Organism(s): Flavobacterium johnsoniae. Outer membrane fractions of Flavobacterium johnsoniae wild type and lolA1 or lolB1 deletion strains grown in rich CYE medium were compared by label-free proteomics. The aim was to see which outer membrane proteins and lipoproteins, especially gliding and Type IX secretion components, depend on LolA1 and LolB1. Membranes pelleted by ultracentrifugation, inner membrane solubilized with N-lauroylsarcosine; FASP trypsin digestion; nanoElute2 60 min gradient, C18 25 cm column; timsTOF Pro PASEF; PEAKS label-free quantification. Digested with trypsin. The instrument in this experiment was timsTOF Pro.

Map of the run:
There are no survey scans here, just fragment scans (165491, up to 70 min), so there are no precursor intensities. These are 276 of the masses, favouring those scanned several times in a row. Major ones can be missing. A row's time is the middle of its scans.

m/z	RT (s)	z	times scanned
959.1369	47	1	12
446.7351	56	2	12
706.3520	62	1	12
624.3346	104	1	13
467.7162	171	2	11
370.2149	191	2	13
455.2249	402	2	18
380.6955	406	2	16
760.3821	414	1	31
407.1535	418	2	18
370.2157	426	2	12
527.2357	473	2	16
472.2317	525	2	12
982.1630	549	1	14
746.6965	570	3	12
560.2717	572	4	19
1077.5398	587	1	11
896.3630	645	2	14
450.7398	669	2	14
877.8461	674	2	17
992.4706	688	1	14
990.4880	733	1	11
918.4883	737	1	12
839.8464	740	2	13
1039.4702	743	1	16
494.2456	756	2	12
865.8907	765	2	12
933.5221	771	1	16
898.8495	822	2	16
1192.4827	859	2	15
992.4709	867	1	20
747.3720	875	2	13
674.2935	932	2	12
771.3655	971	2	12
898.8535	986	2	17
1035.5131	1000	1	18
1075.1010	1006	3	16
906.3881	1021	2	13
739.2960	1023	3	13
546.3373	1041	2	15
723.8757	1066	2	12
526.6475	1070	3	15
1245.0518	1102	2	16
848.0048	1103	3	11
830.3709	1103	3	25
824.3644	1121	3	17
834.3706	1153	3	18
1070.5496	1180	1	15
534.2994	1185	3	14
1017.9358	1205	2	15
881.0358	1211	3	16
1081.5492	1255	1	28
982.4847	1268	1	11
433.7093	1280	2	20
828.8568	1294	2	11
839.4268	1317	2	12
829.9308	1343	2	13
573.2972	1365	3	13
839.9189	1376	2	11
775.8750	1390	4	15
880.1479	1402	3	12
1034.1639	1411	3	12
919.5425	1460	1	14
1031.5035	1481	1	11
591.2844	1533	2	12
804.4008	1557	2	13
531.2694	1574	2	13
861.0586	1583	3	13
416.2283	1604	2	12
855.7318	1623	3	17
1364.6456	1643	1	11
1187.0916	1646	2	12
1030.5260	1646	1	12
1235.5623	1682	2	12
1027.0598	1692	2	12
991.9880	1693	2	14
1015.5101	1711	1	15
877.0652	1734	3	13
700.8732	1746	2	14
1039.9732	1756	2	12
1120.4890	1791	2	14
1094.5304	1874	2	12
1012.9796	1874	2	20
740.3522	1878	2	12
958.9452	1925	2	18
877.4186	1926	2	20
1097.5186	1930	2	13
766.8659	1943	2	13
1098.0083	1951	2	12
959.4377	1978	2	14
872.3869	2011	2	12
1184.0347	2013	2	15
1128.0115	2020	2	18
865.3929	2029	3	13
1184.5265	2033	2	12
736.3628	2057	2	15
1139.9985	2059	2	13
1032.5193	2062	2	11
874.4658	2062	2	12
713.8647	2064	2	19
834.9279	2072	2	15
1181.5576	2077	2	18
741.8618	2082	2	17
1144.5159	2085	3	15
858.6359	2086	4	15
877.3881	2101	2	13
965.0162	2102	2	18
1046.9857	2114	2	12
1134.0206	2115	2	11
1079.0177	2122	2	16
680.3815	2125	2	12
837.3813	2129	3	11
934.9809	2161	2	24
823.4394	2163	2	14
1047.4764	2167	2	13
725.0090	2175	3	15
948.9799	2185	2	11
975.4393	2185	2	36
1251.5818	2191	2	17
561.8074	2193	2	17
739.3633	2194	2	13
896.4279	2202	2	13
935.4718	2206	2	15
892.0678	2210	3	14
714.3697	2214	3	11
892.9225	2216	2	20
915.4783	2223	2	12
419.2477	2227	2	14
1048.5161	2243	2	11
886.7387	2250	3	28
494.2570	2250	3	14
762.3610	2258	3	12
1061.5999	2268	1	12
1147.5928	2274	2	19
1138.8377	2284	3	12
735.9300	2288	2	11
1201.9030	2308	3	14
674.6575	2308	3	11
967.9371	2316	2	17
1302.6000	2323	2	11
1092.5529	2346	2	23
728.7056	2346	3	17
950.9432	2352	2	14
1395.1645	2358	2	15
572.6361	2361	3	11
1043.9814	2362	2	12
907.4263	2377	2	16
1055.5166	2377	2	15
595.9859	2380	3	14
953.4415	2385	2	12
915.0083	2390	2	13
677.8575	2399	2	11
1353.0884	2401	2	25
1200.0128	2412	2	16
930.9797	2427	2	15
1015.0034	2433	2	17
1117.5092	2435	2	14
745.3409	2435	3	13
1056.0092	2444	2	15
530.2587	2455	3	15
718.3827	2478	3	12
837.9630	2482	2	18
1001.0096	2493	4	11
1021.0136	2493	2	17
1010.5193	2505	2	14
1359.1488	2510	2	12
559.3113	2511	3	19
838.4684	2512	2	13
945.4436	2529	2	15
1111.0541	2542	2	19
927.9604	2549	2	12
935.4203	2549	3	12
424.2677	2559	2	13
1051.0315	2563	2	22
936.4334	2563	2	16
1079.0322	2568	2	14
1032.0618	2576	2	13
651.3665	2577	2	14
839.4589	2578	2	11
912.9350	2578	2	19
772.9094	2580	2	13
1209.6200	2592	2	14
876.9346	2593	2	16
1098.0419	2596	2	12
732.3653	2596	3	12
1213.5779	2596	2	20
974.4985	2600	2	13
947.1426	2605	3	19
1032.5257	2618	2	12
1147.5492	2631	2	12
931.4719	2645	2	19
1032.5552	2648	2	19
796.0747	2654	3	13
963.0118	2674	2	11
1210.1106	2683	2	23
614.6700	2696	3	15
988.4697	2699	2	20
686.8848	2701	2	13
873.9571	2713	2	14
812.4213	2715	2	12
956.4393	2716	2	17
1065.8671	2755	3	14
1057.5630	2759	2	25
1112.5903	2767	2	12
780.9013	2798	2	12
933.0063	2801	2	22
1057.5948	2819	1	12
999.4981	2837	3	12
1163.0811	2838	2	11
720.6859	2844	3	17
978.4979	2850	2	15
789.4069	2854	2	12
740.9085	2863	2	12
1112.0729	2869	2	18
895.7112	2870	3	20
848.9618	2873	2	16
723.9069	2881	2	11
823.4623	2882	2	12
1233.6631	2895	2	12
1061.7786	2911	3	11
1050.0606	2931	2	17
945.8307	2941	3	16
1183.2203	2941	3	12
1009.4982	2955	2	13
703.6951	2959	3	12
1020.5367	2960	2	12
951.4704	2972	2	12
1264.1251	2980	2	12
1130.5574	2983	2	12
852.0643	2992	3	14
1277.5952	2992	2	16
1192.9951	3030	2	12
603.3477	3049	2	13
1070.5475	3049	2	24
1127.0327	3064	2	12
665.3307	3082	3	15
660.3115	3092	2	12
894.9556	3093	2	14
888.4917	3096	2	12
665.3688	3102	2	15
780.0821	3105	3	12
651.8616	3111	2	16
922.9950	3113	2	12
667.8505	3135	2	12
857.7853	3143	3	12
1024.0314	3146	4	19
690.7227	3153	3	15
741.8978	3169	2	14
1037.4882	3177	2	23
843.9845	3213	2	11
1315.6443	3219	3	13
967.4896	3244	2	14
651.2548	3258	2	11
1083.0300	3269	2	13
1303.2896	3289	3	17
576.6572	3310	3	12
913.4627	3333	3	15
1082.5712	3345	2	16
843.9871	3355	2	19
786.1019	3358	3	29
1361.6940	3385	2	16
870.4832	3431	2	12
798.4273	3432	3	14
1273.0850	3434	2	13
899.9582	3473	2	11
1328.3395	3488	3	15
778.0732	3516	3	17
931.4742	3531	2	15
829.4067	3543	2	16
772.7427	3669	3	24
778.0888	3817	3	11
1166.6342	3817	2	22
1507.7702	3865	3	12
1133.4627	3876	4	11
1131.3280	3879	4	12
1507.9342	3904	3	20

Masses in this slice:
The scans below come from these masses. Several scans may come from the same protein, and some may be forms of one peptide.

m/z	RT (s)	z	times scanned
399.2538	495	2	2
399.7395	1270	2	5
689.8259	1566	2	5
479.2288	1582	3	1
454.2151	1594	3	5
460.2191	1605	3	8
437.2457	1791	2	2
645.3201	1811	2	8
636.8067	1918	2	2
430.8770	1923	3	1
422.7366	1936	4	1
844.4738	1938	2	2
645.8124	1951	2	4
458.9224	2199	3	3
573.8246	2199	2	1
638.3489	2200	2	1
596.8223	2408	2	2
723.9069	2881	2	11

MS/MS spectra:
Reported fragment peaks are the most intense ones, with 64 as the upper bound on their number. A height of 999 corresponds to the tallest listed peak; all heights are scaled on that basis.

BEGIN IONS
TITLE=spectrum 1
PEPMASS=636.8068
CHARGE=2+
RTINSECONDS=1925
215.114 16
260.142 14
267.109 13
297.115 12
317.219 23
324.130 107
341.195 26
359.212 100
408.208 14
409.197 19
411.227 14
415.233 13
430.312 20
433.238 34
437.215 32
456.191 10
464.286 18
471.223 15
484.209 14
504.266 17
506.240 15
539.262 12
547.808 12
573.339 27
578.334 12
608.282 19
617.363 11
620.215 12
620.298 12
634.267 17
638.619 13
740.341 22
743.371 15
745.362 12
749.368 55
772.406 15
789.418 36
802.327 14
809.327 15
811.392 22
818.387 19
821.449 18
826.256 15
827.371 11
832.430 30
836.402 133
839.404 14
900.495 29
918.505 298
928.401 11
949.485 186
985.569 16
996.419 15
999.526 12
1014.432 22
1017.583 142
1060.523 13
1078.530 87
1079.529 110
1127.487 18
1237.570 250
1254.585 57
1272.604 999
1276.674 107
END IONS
Identified fragments: 317.219 [y3 +GIK], 464.286 [y4 +F], 749.368 [y7 +N(-17.03)GM], 836.402 [y8 +S], 949.485 [y9 +L], 1078.530 [y10 +E], 324.130 [b3 +GHE], 437.215 [b4 +L], 809.327 [b8], 818.387 [y8-H2O], 1060.523 [y10-H2O], 506.240 [b5-H2O], 1272.604 [parent], 1079.529 [y10 iso1]
Candidate: GHELSN(-17.03)GMFGIK
Probability: 0.70
From: Large ribosomal subunit protein uL16 (rplP, A5FMZ3), if the peptide is right

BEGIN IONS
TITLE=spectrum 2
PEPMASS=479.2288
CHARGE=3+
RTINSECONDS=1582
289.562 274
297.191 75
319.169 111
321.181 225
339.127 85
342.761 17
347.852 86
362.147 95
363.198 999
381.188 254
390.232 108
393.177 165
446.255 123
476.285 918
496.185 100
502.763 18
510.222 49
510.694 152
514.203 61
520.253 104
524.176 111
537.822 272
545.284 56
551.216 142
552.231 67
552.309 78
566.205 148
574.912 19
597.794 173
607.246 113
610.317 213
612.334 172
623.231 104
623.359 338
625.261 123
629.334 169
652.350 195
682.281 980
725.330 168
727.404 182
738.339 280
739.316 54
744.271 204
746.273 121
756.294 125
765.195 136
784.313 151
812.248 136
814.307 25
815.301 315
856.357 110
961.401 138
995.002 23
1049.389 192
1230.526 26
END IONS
Identified fragments: 363.198 [y3 +TSR], 476.285 [y4 +L], 623.359 [y5 +F], 381.188 [b3 +SVH(+57.02)], 510.222 [b4 +E], 625.261 [b5 +D], 682.281 [b6 +G], 607.246 [b5-H2O]
Candidate: SVH(+57.02)EDGMFLTSR
Probability: 0.40
Also possible: (+57.02)-SVHEDGMFLTSR 0.35
The peaks do not settle the modification site.
From: Large ribosomal subunit protein uL16 (rplP, A5FMZ3), if the peptide is right

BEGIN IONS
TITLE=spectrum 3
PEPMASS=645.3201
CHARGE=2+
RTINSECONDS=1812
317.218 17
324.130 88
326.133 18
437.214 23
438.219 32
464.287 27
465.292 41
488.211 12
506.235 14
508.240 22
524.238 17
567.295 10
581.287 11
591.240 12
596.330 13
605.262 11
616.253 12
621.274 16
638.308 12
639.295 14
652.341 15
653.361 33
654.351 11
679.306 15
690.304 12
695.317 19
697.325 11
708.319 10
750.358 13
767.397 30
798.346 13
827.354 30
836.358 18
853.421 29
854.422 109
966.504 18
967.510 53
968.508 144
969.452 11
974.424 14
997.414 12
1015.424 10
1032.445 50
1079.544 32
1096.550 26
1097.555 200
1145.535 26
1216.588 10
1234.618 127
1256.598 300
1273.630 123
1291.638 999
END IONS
Identified fragments: 317.218 [y3 +GIK], 464.287 [y4 +F], 652.341 [y6 +GM], 853.421 [y8 +SN], 966.504 [y9 +L], 324.130 [b3 +GHE], 437.214 [b4 +L], 695.317 [b7 +SNG], 506.235 [b5-H2O]
Candidate: GHELSNGMFGIK
Probability: 0.90
From: Large ribosomal subunit protein uL16 (rplP, A5FMZ3)

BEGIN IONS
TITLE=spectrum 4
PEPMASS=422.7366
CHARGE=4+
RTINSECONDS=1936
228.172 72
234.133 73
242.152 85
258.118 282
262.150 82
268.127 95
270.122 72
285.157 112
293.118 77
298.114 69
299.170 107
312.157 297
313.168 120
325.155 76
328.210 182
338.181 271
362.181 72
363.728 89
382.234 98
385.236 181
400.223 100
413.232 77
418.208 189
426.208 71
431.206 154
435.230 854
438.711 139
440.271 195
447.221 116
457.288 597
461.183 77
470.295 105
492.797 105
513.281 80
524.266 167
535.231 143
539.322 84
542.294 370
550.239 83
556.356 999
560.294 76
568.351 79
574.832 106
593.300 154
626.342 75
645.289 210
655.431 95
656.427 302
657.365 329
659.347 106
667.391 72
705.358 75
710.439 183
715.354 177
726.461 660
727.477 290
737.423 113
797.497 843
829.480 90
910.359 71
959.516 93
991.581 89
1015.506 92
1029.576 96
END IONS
Identified fragments: 457.288 [y4], 556.356 [y5 +V], 655.431 [y6 +V], 328.210 [y6 2+], 726.461 [y7 +A], 363.728 [y7 2+], 797.497 [y8 +A], 542.294 [b6], 705.358 [b7 +Y], 539.322 [y5-NH3], 1015.506 [b10-H2O], 242.152 [internal AAV]
Candidate: GKGAVEYWAAVVKPGR
Probability: 0.90
From: Large ribosomal subunit protein uL16 (rplP, A5FMZ3)

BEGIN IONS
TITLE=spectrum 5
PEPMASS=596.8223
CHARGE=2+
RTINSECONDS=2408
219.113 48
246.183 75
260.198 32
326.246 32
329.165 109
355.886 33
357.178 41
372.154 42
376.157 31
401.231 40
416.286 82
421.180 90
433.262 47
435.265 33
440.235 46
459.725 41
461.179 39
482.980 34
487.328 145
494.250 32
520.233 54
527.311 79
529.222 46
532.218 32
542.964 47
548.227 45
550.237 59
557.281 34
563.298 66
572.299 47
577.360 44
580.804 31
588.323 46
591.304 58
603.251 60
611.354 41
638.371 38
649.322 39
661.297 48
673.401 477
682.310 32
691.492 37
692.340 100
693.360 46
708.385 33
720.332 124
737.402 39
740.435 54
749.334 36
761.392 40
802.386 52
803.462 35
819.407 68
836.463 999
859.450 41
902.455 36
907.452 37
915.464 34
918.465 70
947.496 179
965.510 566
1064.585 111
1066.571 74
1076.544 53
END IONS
Identified fragments: 246.183 [y2 +VK], 416.286 [y4 +AV], 487.328 [y5 +A], 673.401 [y6 +W], 836.463 [y7 +Y], 965.510 [y8 +E], 1064.585 [y9 +V], 357.178 [b4], 520.233 [b5 +Y], 947.496 [y8-H2O]
Candidate: GAVEYWAAVVK
Probability: 0.99
From: Large ribosomal subunit protein uL16 (rplP, A5FMZ3)

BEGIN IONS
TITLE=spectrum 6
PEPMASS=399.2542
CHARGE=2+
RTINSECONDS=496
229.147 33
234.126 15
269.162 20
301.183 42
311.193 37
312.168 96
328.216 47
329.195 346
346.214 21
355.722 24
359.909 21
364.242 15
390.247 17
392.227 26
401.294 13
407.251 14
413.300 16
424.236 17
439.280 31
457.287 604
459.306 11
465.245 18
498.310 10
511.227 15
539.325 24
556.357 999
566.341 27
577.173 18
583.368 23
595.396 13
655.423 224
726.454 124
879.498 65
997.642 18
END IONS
Against scan 4, the neutral mass is about 890.42 Da lighter. The peaks in common include that scan's y4, y5, y6, y6 2+ and y7.
Identified fragments: 329.195 [y3 +PGR], 457.287 [y4 +K], 229.147 [y4 2+], 556.357 [y5 +V], 655.423 [y6 +V], 328.216 [y6 2+], 726.454 [y7 +A], 312.168 [y3-NH3], 439.280 [y4-H2O], 539.325 [y5-NH3], 390.247 [parent-H2O 2+]
Candidate: AAVVKPGR
Probability: 0.99
From: Large ribosomal subunit protein uL16 (rplP, A5FMZ3)

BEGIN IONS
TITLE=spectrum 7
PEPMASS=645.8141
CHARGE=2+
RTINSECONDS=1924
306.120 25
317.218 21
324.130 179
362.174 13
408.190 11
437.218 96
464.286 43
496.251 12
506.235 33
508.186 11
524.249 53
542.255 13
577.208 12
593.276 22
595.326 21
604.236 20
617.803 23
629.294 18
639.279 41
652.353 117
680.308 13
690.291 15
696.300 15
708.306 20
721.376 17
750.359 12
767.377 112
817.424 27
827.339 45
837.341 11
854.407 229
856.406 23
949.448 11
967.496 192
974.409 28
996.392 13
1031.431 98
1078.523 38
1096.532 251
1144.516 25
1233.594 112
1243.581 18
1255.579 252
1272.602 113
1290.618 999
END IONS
Compared with scan 3, the neutral mass is about 0.99 Da heavier. Shared peaks include scan 3's b3, b4, y3, y4 and y6. Moved by the same mass: scan 3's b7 to 696.300, y8 to 854.407, y9 to 967.496.
Identified fragments: 317.218 [y3 +GIK], 464.286 [y4 +F], 595.326 [y5 +M], 652.353 [y6 +G], 767.377 [y7 +N(+0.98)], 854.407 [y8 +S], 967.496 [y9 +L], 1096.532 [y10 +E], 1233.594 [y11 +H], 324.130 [b3 +GHE], 437.218 [b4 +L], 524.249 [b5 +S], 639.279 [b6 +N(+0.98)], 696.300 [b7 +G], 827.339 [b8 +M], 974.409 [b9 +F], 1031.431 [b10 +G], 1144.516 [b11 +I], 750.359 [y7-NH3], 1078.523 [y10-H2O], 306.120 [b3-H2O], 506.235 [b5-H2O], 496.251 [a5], 1290.618 [parent]
Candidate: GHELSN(+0.98)GMFGIK
Probability: 0.99
From: Large ribosomal subunit protein uL16 (rplP, A5FMZ3)

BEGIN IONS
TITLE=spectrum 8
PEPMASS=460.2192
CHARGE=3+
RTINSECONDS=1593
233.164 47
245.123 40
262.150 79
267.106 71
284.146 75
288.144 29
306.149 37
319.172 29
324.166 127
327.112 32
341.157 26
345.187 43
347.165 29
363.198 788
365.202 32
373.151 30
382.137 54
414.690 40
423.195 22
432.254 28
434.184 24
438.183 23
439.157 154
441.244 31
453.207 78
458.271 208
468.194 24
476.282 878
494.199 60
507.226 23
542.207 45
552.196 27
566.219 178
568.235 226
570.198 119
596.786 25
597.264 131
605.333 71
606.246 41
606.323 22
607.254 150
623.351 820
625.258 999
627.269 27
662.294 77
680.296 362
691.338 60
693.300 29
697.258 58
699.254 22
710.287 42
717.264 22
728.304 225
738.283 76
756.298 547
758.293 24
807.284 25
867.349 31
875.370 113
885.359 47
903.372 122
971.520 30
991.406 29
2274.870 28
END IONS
Identified fragments: 262.150 [y2 +SR], 363.198 [y3 +T], 476.282 [y4 +L], 623.351 [y5 +F], 324.166 [b3 +SVH], 453.207 [b4 +E], 568.235 [b5 +D], 625.258 [b6 +G], 756.298 [b7 +M], 903.372 [b8 +F], 245.123 [y2-NH3], 345.187 [y3-H2O], 458.271 [y4-H2O], 606.323 [y5-NH3], 738.283 [b7-H2O], 885.359 [b8-H2O], 597.264 [a6], 728.304 [a7], 875.370 [a8], 267.106 [internal HE], 382.137 [internal HED], 439.157 [internal HEDG]
Candidate: SVHEDGMFLTSR
Probability: 0.99
From: Large ribosomal subunit protein uL16 (rplP, A5FMZ3)

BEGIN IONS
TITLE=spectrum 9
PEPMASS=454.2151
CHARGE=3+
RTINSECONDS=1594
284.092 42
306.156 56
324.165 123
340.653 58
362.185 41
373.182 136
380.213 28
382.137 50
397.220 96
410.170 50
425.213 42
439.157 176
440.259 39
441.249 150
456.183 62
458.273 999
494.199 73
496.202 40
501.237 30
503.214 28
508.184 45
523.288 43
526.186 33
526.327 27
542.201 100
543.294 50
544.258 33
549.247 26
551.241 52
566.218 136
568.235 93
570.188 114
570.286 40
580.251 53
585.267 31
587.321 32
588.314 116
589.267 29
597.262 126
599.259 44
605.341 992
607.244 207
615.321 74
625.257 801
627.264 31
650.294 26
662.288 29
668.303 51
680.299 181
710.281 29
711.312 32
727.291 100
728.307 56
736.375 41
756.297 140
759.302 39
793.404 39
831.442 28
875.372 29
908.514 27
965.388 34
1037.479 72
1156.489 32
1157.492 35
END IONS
Identified fragments: 458.273 [y4], 605.341 [y5 +F], 736.375 [y6 +M], 793.404 [y7 +G], 1037.479 [y9 +ED], 324.165 [b3 +SVH], 568.235 [b5 +ED], 625.257 [b6 +G], 756.297 [b7 +M], 440.259 [y4-H2O], 441.249 [y4-NH3], 587.321 [y5-H2O], 588.314 [y5-NH3], 1157.492 [y10-NH3], 306.156 [b3-H2O], 607.244 [b6-H2O], 597.262 [a6], 728.307 [a7], 382.137 [internal HED], 439.157 [internal HEDG]
Candidate: SVHEDGMFLT(-18.01)SR
Probability: 0.20
Also possible: SVHEDGMFLTS(-18.01)R 0.15
The peaks do not settle the modification site.
From: Large ribosomal subunit protein uL16 (rplP, A5FMZ3), if the peptide is right

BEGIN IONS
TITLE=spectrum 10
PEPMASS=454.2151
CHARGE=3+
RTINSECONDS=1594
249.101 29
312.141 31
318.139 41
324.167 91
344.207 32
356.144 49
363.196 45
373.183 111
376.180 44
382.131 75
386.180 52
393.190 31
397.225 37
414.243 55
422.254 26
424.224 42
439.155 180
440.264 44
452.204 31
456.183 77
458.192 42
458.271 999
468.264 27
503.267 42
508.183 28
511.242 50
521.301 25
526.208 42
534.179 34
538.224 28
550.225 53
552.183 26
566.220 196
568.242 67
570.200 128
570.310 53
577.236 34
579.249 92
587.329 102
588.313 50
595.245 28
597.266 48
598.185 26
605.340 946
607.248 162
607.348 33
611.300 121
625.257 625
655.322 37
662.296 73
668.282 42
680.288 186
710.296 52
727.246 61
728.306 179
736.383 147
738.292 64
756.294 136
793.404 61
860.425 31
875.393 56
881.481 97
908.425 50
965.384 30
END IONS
Identified fragments: 458.271 [y4], 605.340 [y5 +F], 736.383 [y6 +M], 793.404 [y7 +G], 908.425 [y8 +D], 324.167 [b3 +SVH], 568.242 [b5 +ED], 625.257 [b6 +G], 756.294 [b7 +M], 440.264 [y4-H2O], 587.329 [y5-H2O], 588.313 [y5-NH3], 579.249 [y10-NH3 2+], 550.225 [b5-H2O], 607.248 [b6-H2O], 738.292 [b7-H2O], 597.266 [a6], 728.306 [a7], 439.155 [internal HEDG]
Candidate: SVHEDGMFLT(-18.01)SR
Probability: 0.40
Also possible: SVHEDGMFLTS(-18.01)R 0.30
The peaks do not settle the modification site.
From: Large ribosomal subunit protein uL16 (rplP, A5FMZ3), if the peptide is right

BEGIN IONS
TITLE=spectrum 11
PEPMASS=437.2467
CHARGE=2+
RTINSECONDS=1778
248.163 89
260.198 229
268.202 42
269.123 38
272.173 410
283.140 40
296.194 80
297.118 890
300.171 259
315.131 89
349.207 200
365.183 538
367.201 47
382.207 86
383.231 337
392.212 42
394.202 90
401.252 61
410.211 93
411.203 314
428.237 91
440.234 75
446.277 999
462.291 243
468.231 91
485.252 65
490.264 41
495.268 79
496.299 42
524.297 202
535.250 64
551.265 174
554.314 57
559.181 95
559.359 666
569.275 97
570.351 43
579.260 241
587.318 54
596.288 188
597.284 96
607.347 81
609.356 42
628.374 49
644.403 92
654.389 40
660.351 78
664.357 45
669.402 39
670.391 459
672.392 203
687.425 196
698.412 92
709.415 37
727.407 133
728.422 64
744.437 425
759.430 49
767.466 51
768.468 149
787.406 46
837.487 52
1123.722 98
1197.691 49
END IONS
Identified fragments: 260.198 [y2 +IK], 446.277 [y3 +W], 559.359 [y4 +L], 687.425 [y5 +Q], 744.437 [y6 +G], 315.131 [b3 +EGQ], 670.391 [y5-NH3], 727.407 [y6-NH3], 297.118 [b3-H2O], 410.211 [b4-H2O], 596.288 [b5-H2O], 428.237 [parent-H2O 2+], 300.171 [internal LW], 485.252 [internal GQLW]
Candidate: EGQLWIK
Probability: 0.99
From: Large ribosomal subunit protein uL16 (rplP, A5FMZ3)

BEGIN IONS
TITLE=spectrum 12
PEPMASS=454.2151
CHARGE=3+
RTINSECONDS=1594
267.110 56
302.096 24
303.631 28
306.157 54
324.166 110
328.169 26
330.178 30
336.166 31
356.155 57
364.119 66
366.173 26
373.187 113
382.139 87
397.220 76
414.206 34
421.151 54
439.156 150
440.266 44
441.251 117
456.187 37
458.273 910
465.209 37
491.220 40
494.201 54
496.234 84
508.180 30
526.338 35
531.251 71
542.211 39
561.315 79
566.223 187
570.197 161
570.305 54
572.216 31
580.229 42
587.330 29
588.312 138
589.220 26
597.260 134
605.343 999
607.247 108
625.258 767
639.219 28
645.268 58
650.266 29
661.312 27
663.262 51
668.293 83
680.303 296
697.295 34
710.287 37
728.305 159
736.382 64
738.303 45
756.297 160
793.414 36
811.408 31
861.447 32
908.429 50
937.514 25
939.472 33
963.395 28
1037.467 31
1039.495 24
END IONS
Compared with scan 8, this peptide measures about 18.01 Da lighter. The peaks in common include scan 8's b3, b6 and b7. Shifted by that mass: scan 8's y4 to 458.273, y5 to 605.343.
Identified fragments: 458.273 [y4], 605.343 [y5 +F], 736.382 [y6 +M], 793.414 [y7 +G], 908.429 [y8 +D], 1037.467 [y9 +E], 324.166 [b3 +SVH], 625.258 [b6 +EDG], 756.297 [b7 +M], 440.266 [y4-H2O], 441.251 [y4-NH3], 587.330 [y5-H2O], 588.312 [y5-NH3], 306.157 [b3-H2O], 607.247 [b6-H2O], 597.260 [a6], 728.305 [a7], 267.110 [internal HE], 302.096 [internal EDG], 382.139 [internal HED], 439.156 [internal HEDG]
Candidate: SVHEDGMFLT(-18.01)SR
Probability: 0.50
Also possible: SVHEDGMFLTS(-18.01)R 0.35
The peaks do not settle the modification site.
From: Large ribosomal subunit protein uL16 (rplP, A5FMZ3)

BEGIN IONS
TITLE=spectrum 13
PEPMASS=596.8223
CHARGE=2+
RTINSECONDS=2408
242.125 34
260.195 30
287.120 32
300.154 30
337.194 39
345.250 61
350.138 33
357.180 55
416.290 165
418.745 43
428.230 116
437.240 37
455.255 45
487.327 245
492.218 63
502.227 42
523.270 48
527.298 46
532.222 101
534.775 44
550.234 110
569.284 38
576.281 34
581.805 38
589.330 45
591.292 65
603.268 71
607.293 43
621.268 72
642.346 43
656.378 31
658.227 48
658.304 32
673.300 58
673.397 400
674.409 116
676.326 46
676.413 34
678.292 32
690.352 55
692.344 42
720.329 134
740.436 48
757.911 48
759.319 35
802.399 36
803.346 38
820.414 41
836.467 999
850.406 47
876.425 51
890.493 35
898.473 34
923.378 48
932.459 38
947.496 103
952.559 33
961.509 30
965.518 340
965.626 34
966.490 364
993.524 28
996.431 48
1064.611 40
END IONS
The same precursor as scan 5 and at about the same time. Shared peaks include that scan's b4, y4, y5, y6, y7 and y8.
Identified fragments: 345.250 [y3 +VVK], 416.290 [y4 +A], 487.327 [y5 +A], 673.397 [y6 +W], 836.467 [y7 +Y], 418.745 [y7 2+], 965.518 [y8 +E], 357.180 [b4], 656.378 [y6-NH3], 947.496 [y8-H2O], 502.227 [b5-H2O], 428.230 [internal WAAV], 550.234 [internal EYWA]
Candidate: GAVEYWAAVVK
Probability: 0.99
From: Large ribosomal subunit protein uL16 (rplP, A5FMZ3)

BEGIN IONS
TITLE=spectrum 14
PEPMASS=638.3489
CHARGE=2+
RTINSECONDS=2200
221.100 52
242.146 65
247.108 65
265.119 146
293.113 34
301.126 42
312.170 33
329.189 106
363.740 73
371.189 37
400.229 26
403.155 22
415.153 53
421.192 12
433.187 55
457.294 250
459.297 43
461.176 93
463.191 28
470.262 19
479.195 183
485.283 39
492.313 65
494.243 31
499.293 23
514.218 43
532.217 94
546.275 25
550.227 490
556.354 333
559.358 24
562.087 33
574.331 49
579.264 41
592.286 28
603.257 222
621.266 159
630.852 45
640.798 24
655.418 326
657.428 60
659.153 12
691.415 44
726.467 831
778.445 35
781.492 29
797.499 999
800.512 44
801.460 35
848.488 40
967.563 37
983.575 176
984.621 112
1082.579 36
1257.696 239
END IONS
Relative to scan 4, this peptide measures about 412.23 Da lighter. Shared peaks include scan 4's y4, y5, y6, y7 and y8.
Identified fragments: 329.189 [y3 +PGR], 457.294 [y4 +K], 556.354 [y5 +V], 655.418 [y6 +V], 726.467 [y7 +A], 363.740 [y7 2+], 797.499 [y8 +A], 983.575 [y9 +W], 293.113 [b2 +EY], 479.195 [b3 +W], 550.227 [b4 +A], 621.266 [b5 +A], 312.170 [y3-NH3], 461.176 [b3-H2O], 532.217 [b4-H2O], 603.257 [b5-H2O], 265.119 [a2]
Candidate: EYWAAVVKPGR
Probability: 0.99
From: Large ribosomal subunit protein uL16 (rplP, A5FMZ3)

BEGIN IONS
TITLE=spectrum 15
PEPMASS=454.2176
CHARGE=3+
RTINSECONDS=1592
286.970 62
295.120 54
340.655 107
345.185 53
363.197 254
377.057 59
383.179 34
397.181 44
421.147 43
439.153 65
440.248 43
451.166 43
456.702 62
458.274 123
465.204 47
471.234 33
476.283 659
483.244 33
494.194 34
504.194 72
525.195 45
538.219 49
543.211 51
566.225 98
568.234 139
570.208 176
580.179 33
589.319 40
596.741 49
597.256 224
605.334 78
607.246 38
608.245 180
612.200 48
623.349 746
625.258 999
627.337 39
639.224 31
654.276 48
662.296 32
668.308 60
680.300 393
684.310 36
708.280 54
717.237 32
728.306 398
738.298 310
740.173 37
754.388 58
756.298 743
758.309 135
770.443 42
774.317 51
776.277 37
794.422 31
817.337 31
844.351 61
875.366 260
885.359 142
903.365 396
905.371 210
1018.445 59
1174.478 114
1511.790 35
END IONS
Identified fragments: 363.197 [y3 +TSR], 476.283 [y4 +L], 623.349 [y5 +F], 754.388 [y6 +M], 607.246 [b6], 738.298 [b7 +M], 885.359 [b8 +F], 345.185 [y3-H2O], 458.274 [y4-H2O], 605.334 [y5-H2O], 295.120 [b6-H2O 2+], 439.153 [internal HEDG], 451.166 [internal DGMF]
Candidate: S(-18.01)VHEDGMFLTSR
Probability: 0.10
Also possible: SVHED(-18.01)GMFLTSR 0.05; SVHE(-18.01)DGMFLTSR 0.05
The peaks do not settle the modification site.
From: Large ribosomal subunit protein uL16 (rplP, A5FMZ3), if the peptide is right

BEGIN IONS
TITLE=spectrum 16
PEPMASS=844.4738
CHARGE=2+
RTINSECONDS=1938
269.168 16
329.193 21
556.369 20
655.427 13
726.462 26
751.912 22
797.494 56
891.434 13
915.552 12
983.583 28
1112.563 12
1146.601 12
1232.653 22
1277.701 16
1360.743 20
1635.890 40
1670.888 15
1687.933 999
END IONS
Same neutral mass as scan 4, in a different charge state and at about the same time. The peaks in common include scan 4's y6, y7 and y8.
Identified fragments: 329.193 [y3 +PGR], 655.427 [y6 +VVK], 726.462 [y7 +A], 797.494 [y8 +A], 983.583 [y9 +W], 751.912 [y14 2+], 891.434 [b8], 1687.933 [parent]
Candidate: GKGAVEYWAAVVKPGR
Probability: 0.90
From: Large ribosomal subunit protein uL16 (rplP, A5FMZ3)

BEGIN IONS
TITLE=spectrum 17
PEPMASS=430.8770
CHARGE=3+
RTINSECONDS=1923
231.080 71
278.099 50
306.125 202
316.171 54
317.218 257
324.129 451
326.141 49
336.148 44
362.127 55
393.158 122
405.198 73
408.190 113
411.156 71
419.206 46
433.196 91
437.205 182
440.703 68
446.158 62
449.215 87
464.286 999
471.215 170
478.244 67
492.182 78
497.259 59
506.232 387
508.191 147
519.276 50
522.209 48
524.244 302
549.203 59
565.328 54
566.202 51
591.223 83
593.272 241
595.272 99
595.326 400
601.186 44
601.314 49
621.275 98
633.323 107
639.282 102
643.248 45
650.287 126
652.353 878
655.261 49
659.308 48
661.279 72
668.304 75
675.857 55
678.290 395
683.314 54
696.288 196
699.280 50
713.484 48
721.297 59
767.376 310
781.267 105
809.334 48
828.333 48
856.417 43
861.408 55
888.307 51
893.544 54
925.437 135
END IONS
The same neutral mass as scan 7, in a different charge state and at about the same time. Recurring here: that scan's b5, b6, b7, y3, y4, y5, y6 and y7.
Identified fragments: 317.218 [y3 +GIK], 464.286 [y4 +F], 595.326 [y5 +M], 652.353 [y6 +G], 767.376 [y7 +N(+0.98)], 324.129 [b3 +GHE], 524.244 [b5 +LS], 639.282 [b6 +N(+0.98)], 696.288 [b7 +G], 419.206 [b4-H2O], 506.232 [b5-H2O], 678.290 [b7-H2O], 809.334 [b8-H2O], 393.158 [internal GMFG]
Candidate: GHELSN(+0.98)GMFGIK
Probability: 0.99
From: Large ribosomal subunit protein uL16 (rplP, A5FMZ3)

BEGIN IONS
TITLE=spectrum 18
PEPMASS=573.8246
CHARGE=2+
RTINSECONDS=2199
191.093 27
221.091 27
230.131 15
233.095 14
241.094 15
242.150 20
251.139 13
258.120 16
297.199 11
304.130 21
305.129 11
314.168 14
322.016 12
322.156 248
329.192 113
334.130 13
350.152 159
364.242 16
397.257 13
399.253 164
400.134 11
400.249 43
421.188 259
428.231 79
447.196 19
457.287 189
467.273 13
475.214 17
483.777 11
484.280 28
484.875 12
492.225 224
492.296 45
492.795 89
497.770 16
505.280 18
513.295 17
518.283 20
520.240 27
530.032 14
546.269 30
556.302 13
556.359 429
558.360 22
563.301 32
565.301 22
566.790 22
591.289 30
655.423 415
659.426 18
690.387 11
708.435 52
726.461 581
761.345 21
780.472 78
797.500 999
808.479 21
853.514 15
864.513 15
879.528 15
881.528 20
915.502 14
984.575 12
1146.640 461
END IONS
Compared with scan 14, the neutral mass is about 129.05 Da lighter. The peaks in common include scan 14's y3, y4, y5, y6, y7 and y8. Shifted by that mass: scan 14's b3 to 350.152 (b2 here), b4 to 421.188 (b3 here), b5 to 492.225 (b4 here).
Identified fragments: 329.192 [y3 +PGR], 457.287 [y4 +K], 556.359 [y5 +V], 655.423 [y6 +V], 726.461 [y7 +A], 797.500 [y8 +A], 399.253 [y8 2+], 492.296 [y9 2+ +W], 350.152 [b2 +YW], 421.188 [b3 +A], 492.225 [b4 +A], 591.289 [b5 +V], 915.502 [b8 +VKP], 780.472 [y8-NH3], 483.777 [y9-NH3 2+], 322.156 [a2], 563.301 [a5], 565.301 [parent-NH3 2+], 1146.640 [parent], 242.150 [internal AAV], 428.231 [internal WAAV]
Candidate: YWAAVVKPGR
Probability: 0.99
From: Large ribosomal subunit protein uL16 (rplP, A5FMZ3)

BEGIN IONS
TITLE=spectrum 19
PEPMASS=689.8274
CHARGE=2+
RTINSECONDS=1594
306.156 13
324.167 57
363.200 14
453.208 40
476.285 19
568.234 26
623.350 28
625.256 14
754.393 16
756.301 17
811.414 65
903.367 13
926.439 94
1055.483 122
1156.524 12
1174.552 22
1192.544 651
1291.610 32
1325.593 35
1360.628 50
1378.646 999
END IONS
Same neutral mass as scan 8, in a different charge state and at about the same time. Recurring here: scan 8's b4, b5, b6, b7, b8, y3, y4 and y5.
Identified fragments: 363.200 [y3 +TSR], 476.285 [y4 +L], 623.350 [y5 +F], 754.393 [y6 +M], 811.414 [y7 +G], 926.439 [y8 +D], 1055.483 [y9 +E], 1192.544 [y10 +H], 1291.610 [y11 +V], 324.167 [b3 +SVH], 453.208 [b4 +E], 568.234 [b5 +D], 625.256 [b6 +G], 756.301 [b7 +M], 903.367 [b8 +F], 306.156 [b3-H2O], 1378.646 [parent]
Candidate: SVHEDGMFLTSR
Probability: 0.99
From: Large ribosomal subunit protein uL16 (rplP, A5FMZ3)

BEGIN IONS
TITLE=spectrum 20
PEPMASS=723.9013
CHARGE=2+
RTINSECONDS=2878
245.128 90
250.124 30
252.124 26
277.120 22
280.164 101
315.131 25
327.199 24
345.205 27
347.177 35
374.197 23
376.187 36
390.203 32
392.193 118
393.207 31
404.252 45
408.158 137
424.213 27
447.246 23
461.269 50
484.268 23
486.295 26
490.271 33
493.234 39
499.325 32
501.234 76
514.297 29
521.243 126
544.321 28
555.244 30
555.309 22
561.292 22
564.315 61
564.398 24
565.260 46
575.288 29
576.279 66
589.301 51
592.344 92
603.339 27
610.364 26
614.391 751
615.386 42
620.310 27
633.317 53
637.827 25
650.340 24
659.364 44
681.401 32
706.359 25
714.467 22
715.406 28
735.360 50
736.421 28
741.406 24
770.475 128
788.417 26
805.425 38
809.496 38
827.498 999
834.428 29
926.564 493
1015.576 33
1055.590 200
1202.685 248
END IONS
Identified fragments: 404.252 [y4], 614.391 [y6 +PL], 770.475 [y8 +GV], 827.498 [y9 +G], 926.564 [y10 +V], 1055.590 [y11 +E], 1202.685 [y12 +F], 245.128 [b2 +IM], 392.193 [b3 +F], 521.243 [b4 +E], 620.310 [b5 +V], 499.325 [y5-H2O], 809.496 [y9-H2O], 374.197 [b3-H2O], 277.120 [internal FE], 376.187 [internal FEV], 408.158 [internal MFE]
Candidate: IMFEVGGVPLSVAK
Probability: 0.99
From: Large ribosomal subunit protein uL16 (rplP, A5FMZ3)

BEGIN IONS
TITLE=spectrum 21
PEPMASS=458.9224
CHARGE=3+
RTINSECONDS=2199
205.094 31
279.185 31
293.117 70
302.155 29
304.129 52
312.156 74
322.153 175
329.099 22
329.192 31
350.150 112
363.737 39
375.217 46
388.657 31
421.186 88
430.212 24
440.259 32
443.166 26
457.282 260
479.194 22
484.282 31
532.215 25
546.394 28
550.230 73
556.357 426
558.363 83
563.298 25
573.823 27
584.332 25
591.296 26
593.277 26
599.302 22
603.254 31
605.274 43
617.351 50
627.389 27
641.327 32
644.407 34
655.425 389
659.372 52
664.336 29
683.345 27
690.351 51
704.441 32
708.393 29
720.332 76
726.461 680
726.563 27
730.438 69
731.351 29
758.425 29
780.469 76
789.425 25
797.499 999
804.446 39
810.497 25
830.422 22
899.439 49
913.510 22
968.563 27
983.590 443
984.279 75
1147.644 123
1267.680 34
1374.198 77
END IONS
Against scan 14, this peptide measures about 99.06 Da heavier. Shared peaks include that scan's y3, y4, y5, y6, y7, y7 2+, y8 and y9. Moved by the same mass: scan 14's b5 to 720.332 (b6 here).
Identified fragments: 329.192 [y3 +PGR], 457.282 [y4 +K], 556.357 [y5 +V], 655.425 [y6 +V], 726.461 [y7 +A], 363.737 [y7 2+], 797.499 [y8 +A], 983.590 [y9 +W], 573.823 [y10 2+ +Y], 720.332 [b6], 440.259 [y4-NH3], 780.469 [y8-NH3], 322.153 [internal YW-CO], 350.150 [internal YW], 421.186 [internal YWA], 479.194 [internal EYW], 550.230 [internal EYWA]
Candidate: VEYWAAVVKPGR
Probability: 0.99
From: Large ribosomal subunit protein uL16 (rplP, A5FMZ3)

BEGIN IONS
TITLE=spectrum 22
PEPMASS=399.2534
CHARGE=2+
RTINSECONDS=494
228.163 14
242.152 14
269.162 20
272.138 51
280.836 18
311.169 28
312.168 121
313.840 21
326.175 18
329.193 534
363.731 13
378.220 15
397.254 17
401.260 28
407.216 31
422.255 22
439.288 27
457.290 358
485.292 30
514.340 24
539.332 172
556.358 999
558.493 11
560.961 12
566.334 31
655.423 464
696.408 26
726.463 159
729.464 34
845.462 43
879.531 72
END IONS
Same precursor as scan 6 and at about the same time. The peaks in common include scan 6's y3, y4, y5, y6 and y7.
Identified fragments: 329.193 [y3 +PGR], 457.290 [y4 +K], 556.358 [y5 +V], 655.423 [y6 +V], 726.463 [y7 +A], 363.731 [y7 2+], 242.152 [b3 +AAV], 312.168 [y3-NH3], 539.332 [y5-NH3]
Candidate: AAVVKPGR
Probability: 0.99
From: Large ribosomal subunit protein uL16 (rplP, A5FMZ3)

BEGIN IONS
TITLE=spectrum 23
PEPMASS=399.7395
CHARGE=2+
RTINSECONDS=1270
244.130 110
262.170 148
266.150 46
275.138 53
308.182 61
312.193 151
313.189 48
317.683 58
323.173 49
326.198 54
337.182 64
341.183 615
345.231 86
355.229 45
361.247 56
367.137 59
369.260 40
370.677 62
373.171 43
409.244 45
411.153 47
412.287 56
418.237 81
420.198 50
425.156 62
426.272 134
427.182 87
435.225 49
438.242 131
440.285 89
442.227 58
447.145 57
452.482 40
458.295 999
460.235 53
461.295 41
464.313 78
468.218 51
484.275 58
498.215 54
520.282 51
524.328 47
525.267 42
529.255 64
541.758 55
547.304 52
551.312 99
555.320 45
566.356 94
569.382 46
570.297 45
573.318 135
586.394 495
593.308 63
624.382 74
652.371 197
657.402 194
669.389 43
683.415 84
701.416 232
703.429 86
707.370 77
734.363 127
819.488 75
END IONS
Identified fragments: 361.247 [y3 +ITK], 458.295 [y4 +P], 586.394 [y5 +K], 701.416 [y6 +D], 341.183 [b3 +PDK], 438.242 [b4 +P], 551.312 [b5 +I], 652.371 [b6 +T], 440.285 [y4-H2O], 683.415 [y6-H2O], 323.173 [b3-H2O], 317.683 [b6-H2O 2+], 313.189 [a3], 244.130 [internal DK], 312.193 [internal PIT]
Candidate: PDKPITK
Probability: 0.99
From: Large ribosomal subunit protein uL16 (rplP, A5FMZ3)

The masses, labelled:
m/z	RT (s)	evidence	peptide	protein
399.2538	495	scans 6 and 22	AAVVKPGR	rplP
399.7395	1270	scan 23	PDKPITK	rplP
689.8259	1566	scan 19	SVHEDGMFLTSR	rplP
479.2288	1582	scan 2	SVH(+57.02)EDGMFLTSR (only a guess)	rplP, if the peptide is right
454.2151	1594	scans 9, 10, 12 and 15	SVHEDGMFLT(-18.01)SR (site uncertain)	rplP
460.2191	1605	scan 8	SVHEDGMFLTSR	rplP
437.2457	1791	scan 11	EGQLWIK	rplP
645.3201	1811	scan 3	GHELSNGMFGIK	rplP
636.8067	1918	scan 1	GHELSN(-17.03)GMFGIK (uncertain)	rplP, if the peptide is right
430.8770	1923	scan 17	GHELSN(+0.98)GMFGIK	rplP
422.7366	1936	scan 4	GKGAVEYWAAVVKPGR	rplP
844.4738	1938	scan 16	GKGAVEYWAAVVKPGR	rplP
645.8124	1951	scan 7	GHELSN(+0.98)GMFGIK	rplP
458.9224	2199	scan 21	VEYWAAVVKPGR	rplP
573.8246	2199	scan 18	YWAAVVKPGR	rplP
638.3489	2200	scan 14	EYWAAVVKPGR	rplP
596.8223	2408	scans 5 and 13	GAVEYWAAVVK	rplP
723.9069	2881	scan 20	IMFEVGGVPLSVAK	rplP

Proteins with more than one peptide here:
- Scans 3, 4, 5, 6, 7, 8, 11, 12, 13, 14, 16, 17, 18, 19, 20, 21, 22 and 23: 11 peptides of Large ribosomal subunit protein uL16 (rplP, A5FMZ3). These scans cover residues 24-47, 63-69, 72-78 and 88-117 of its 141 residues. Scans 1, 2, 9, 10 and 15 may belong here too.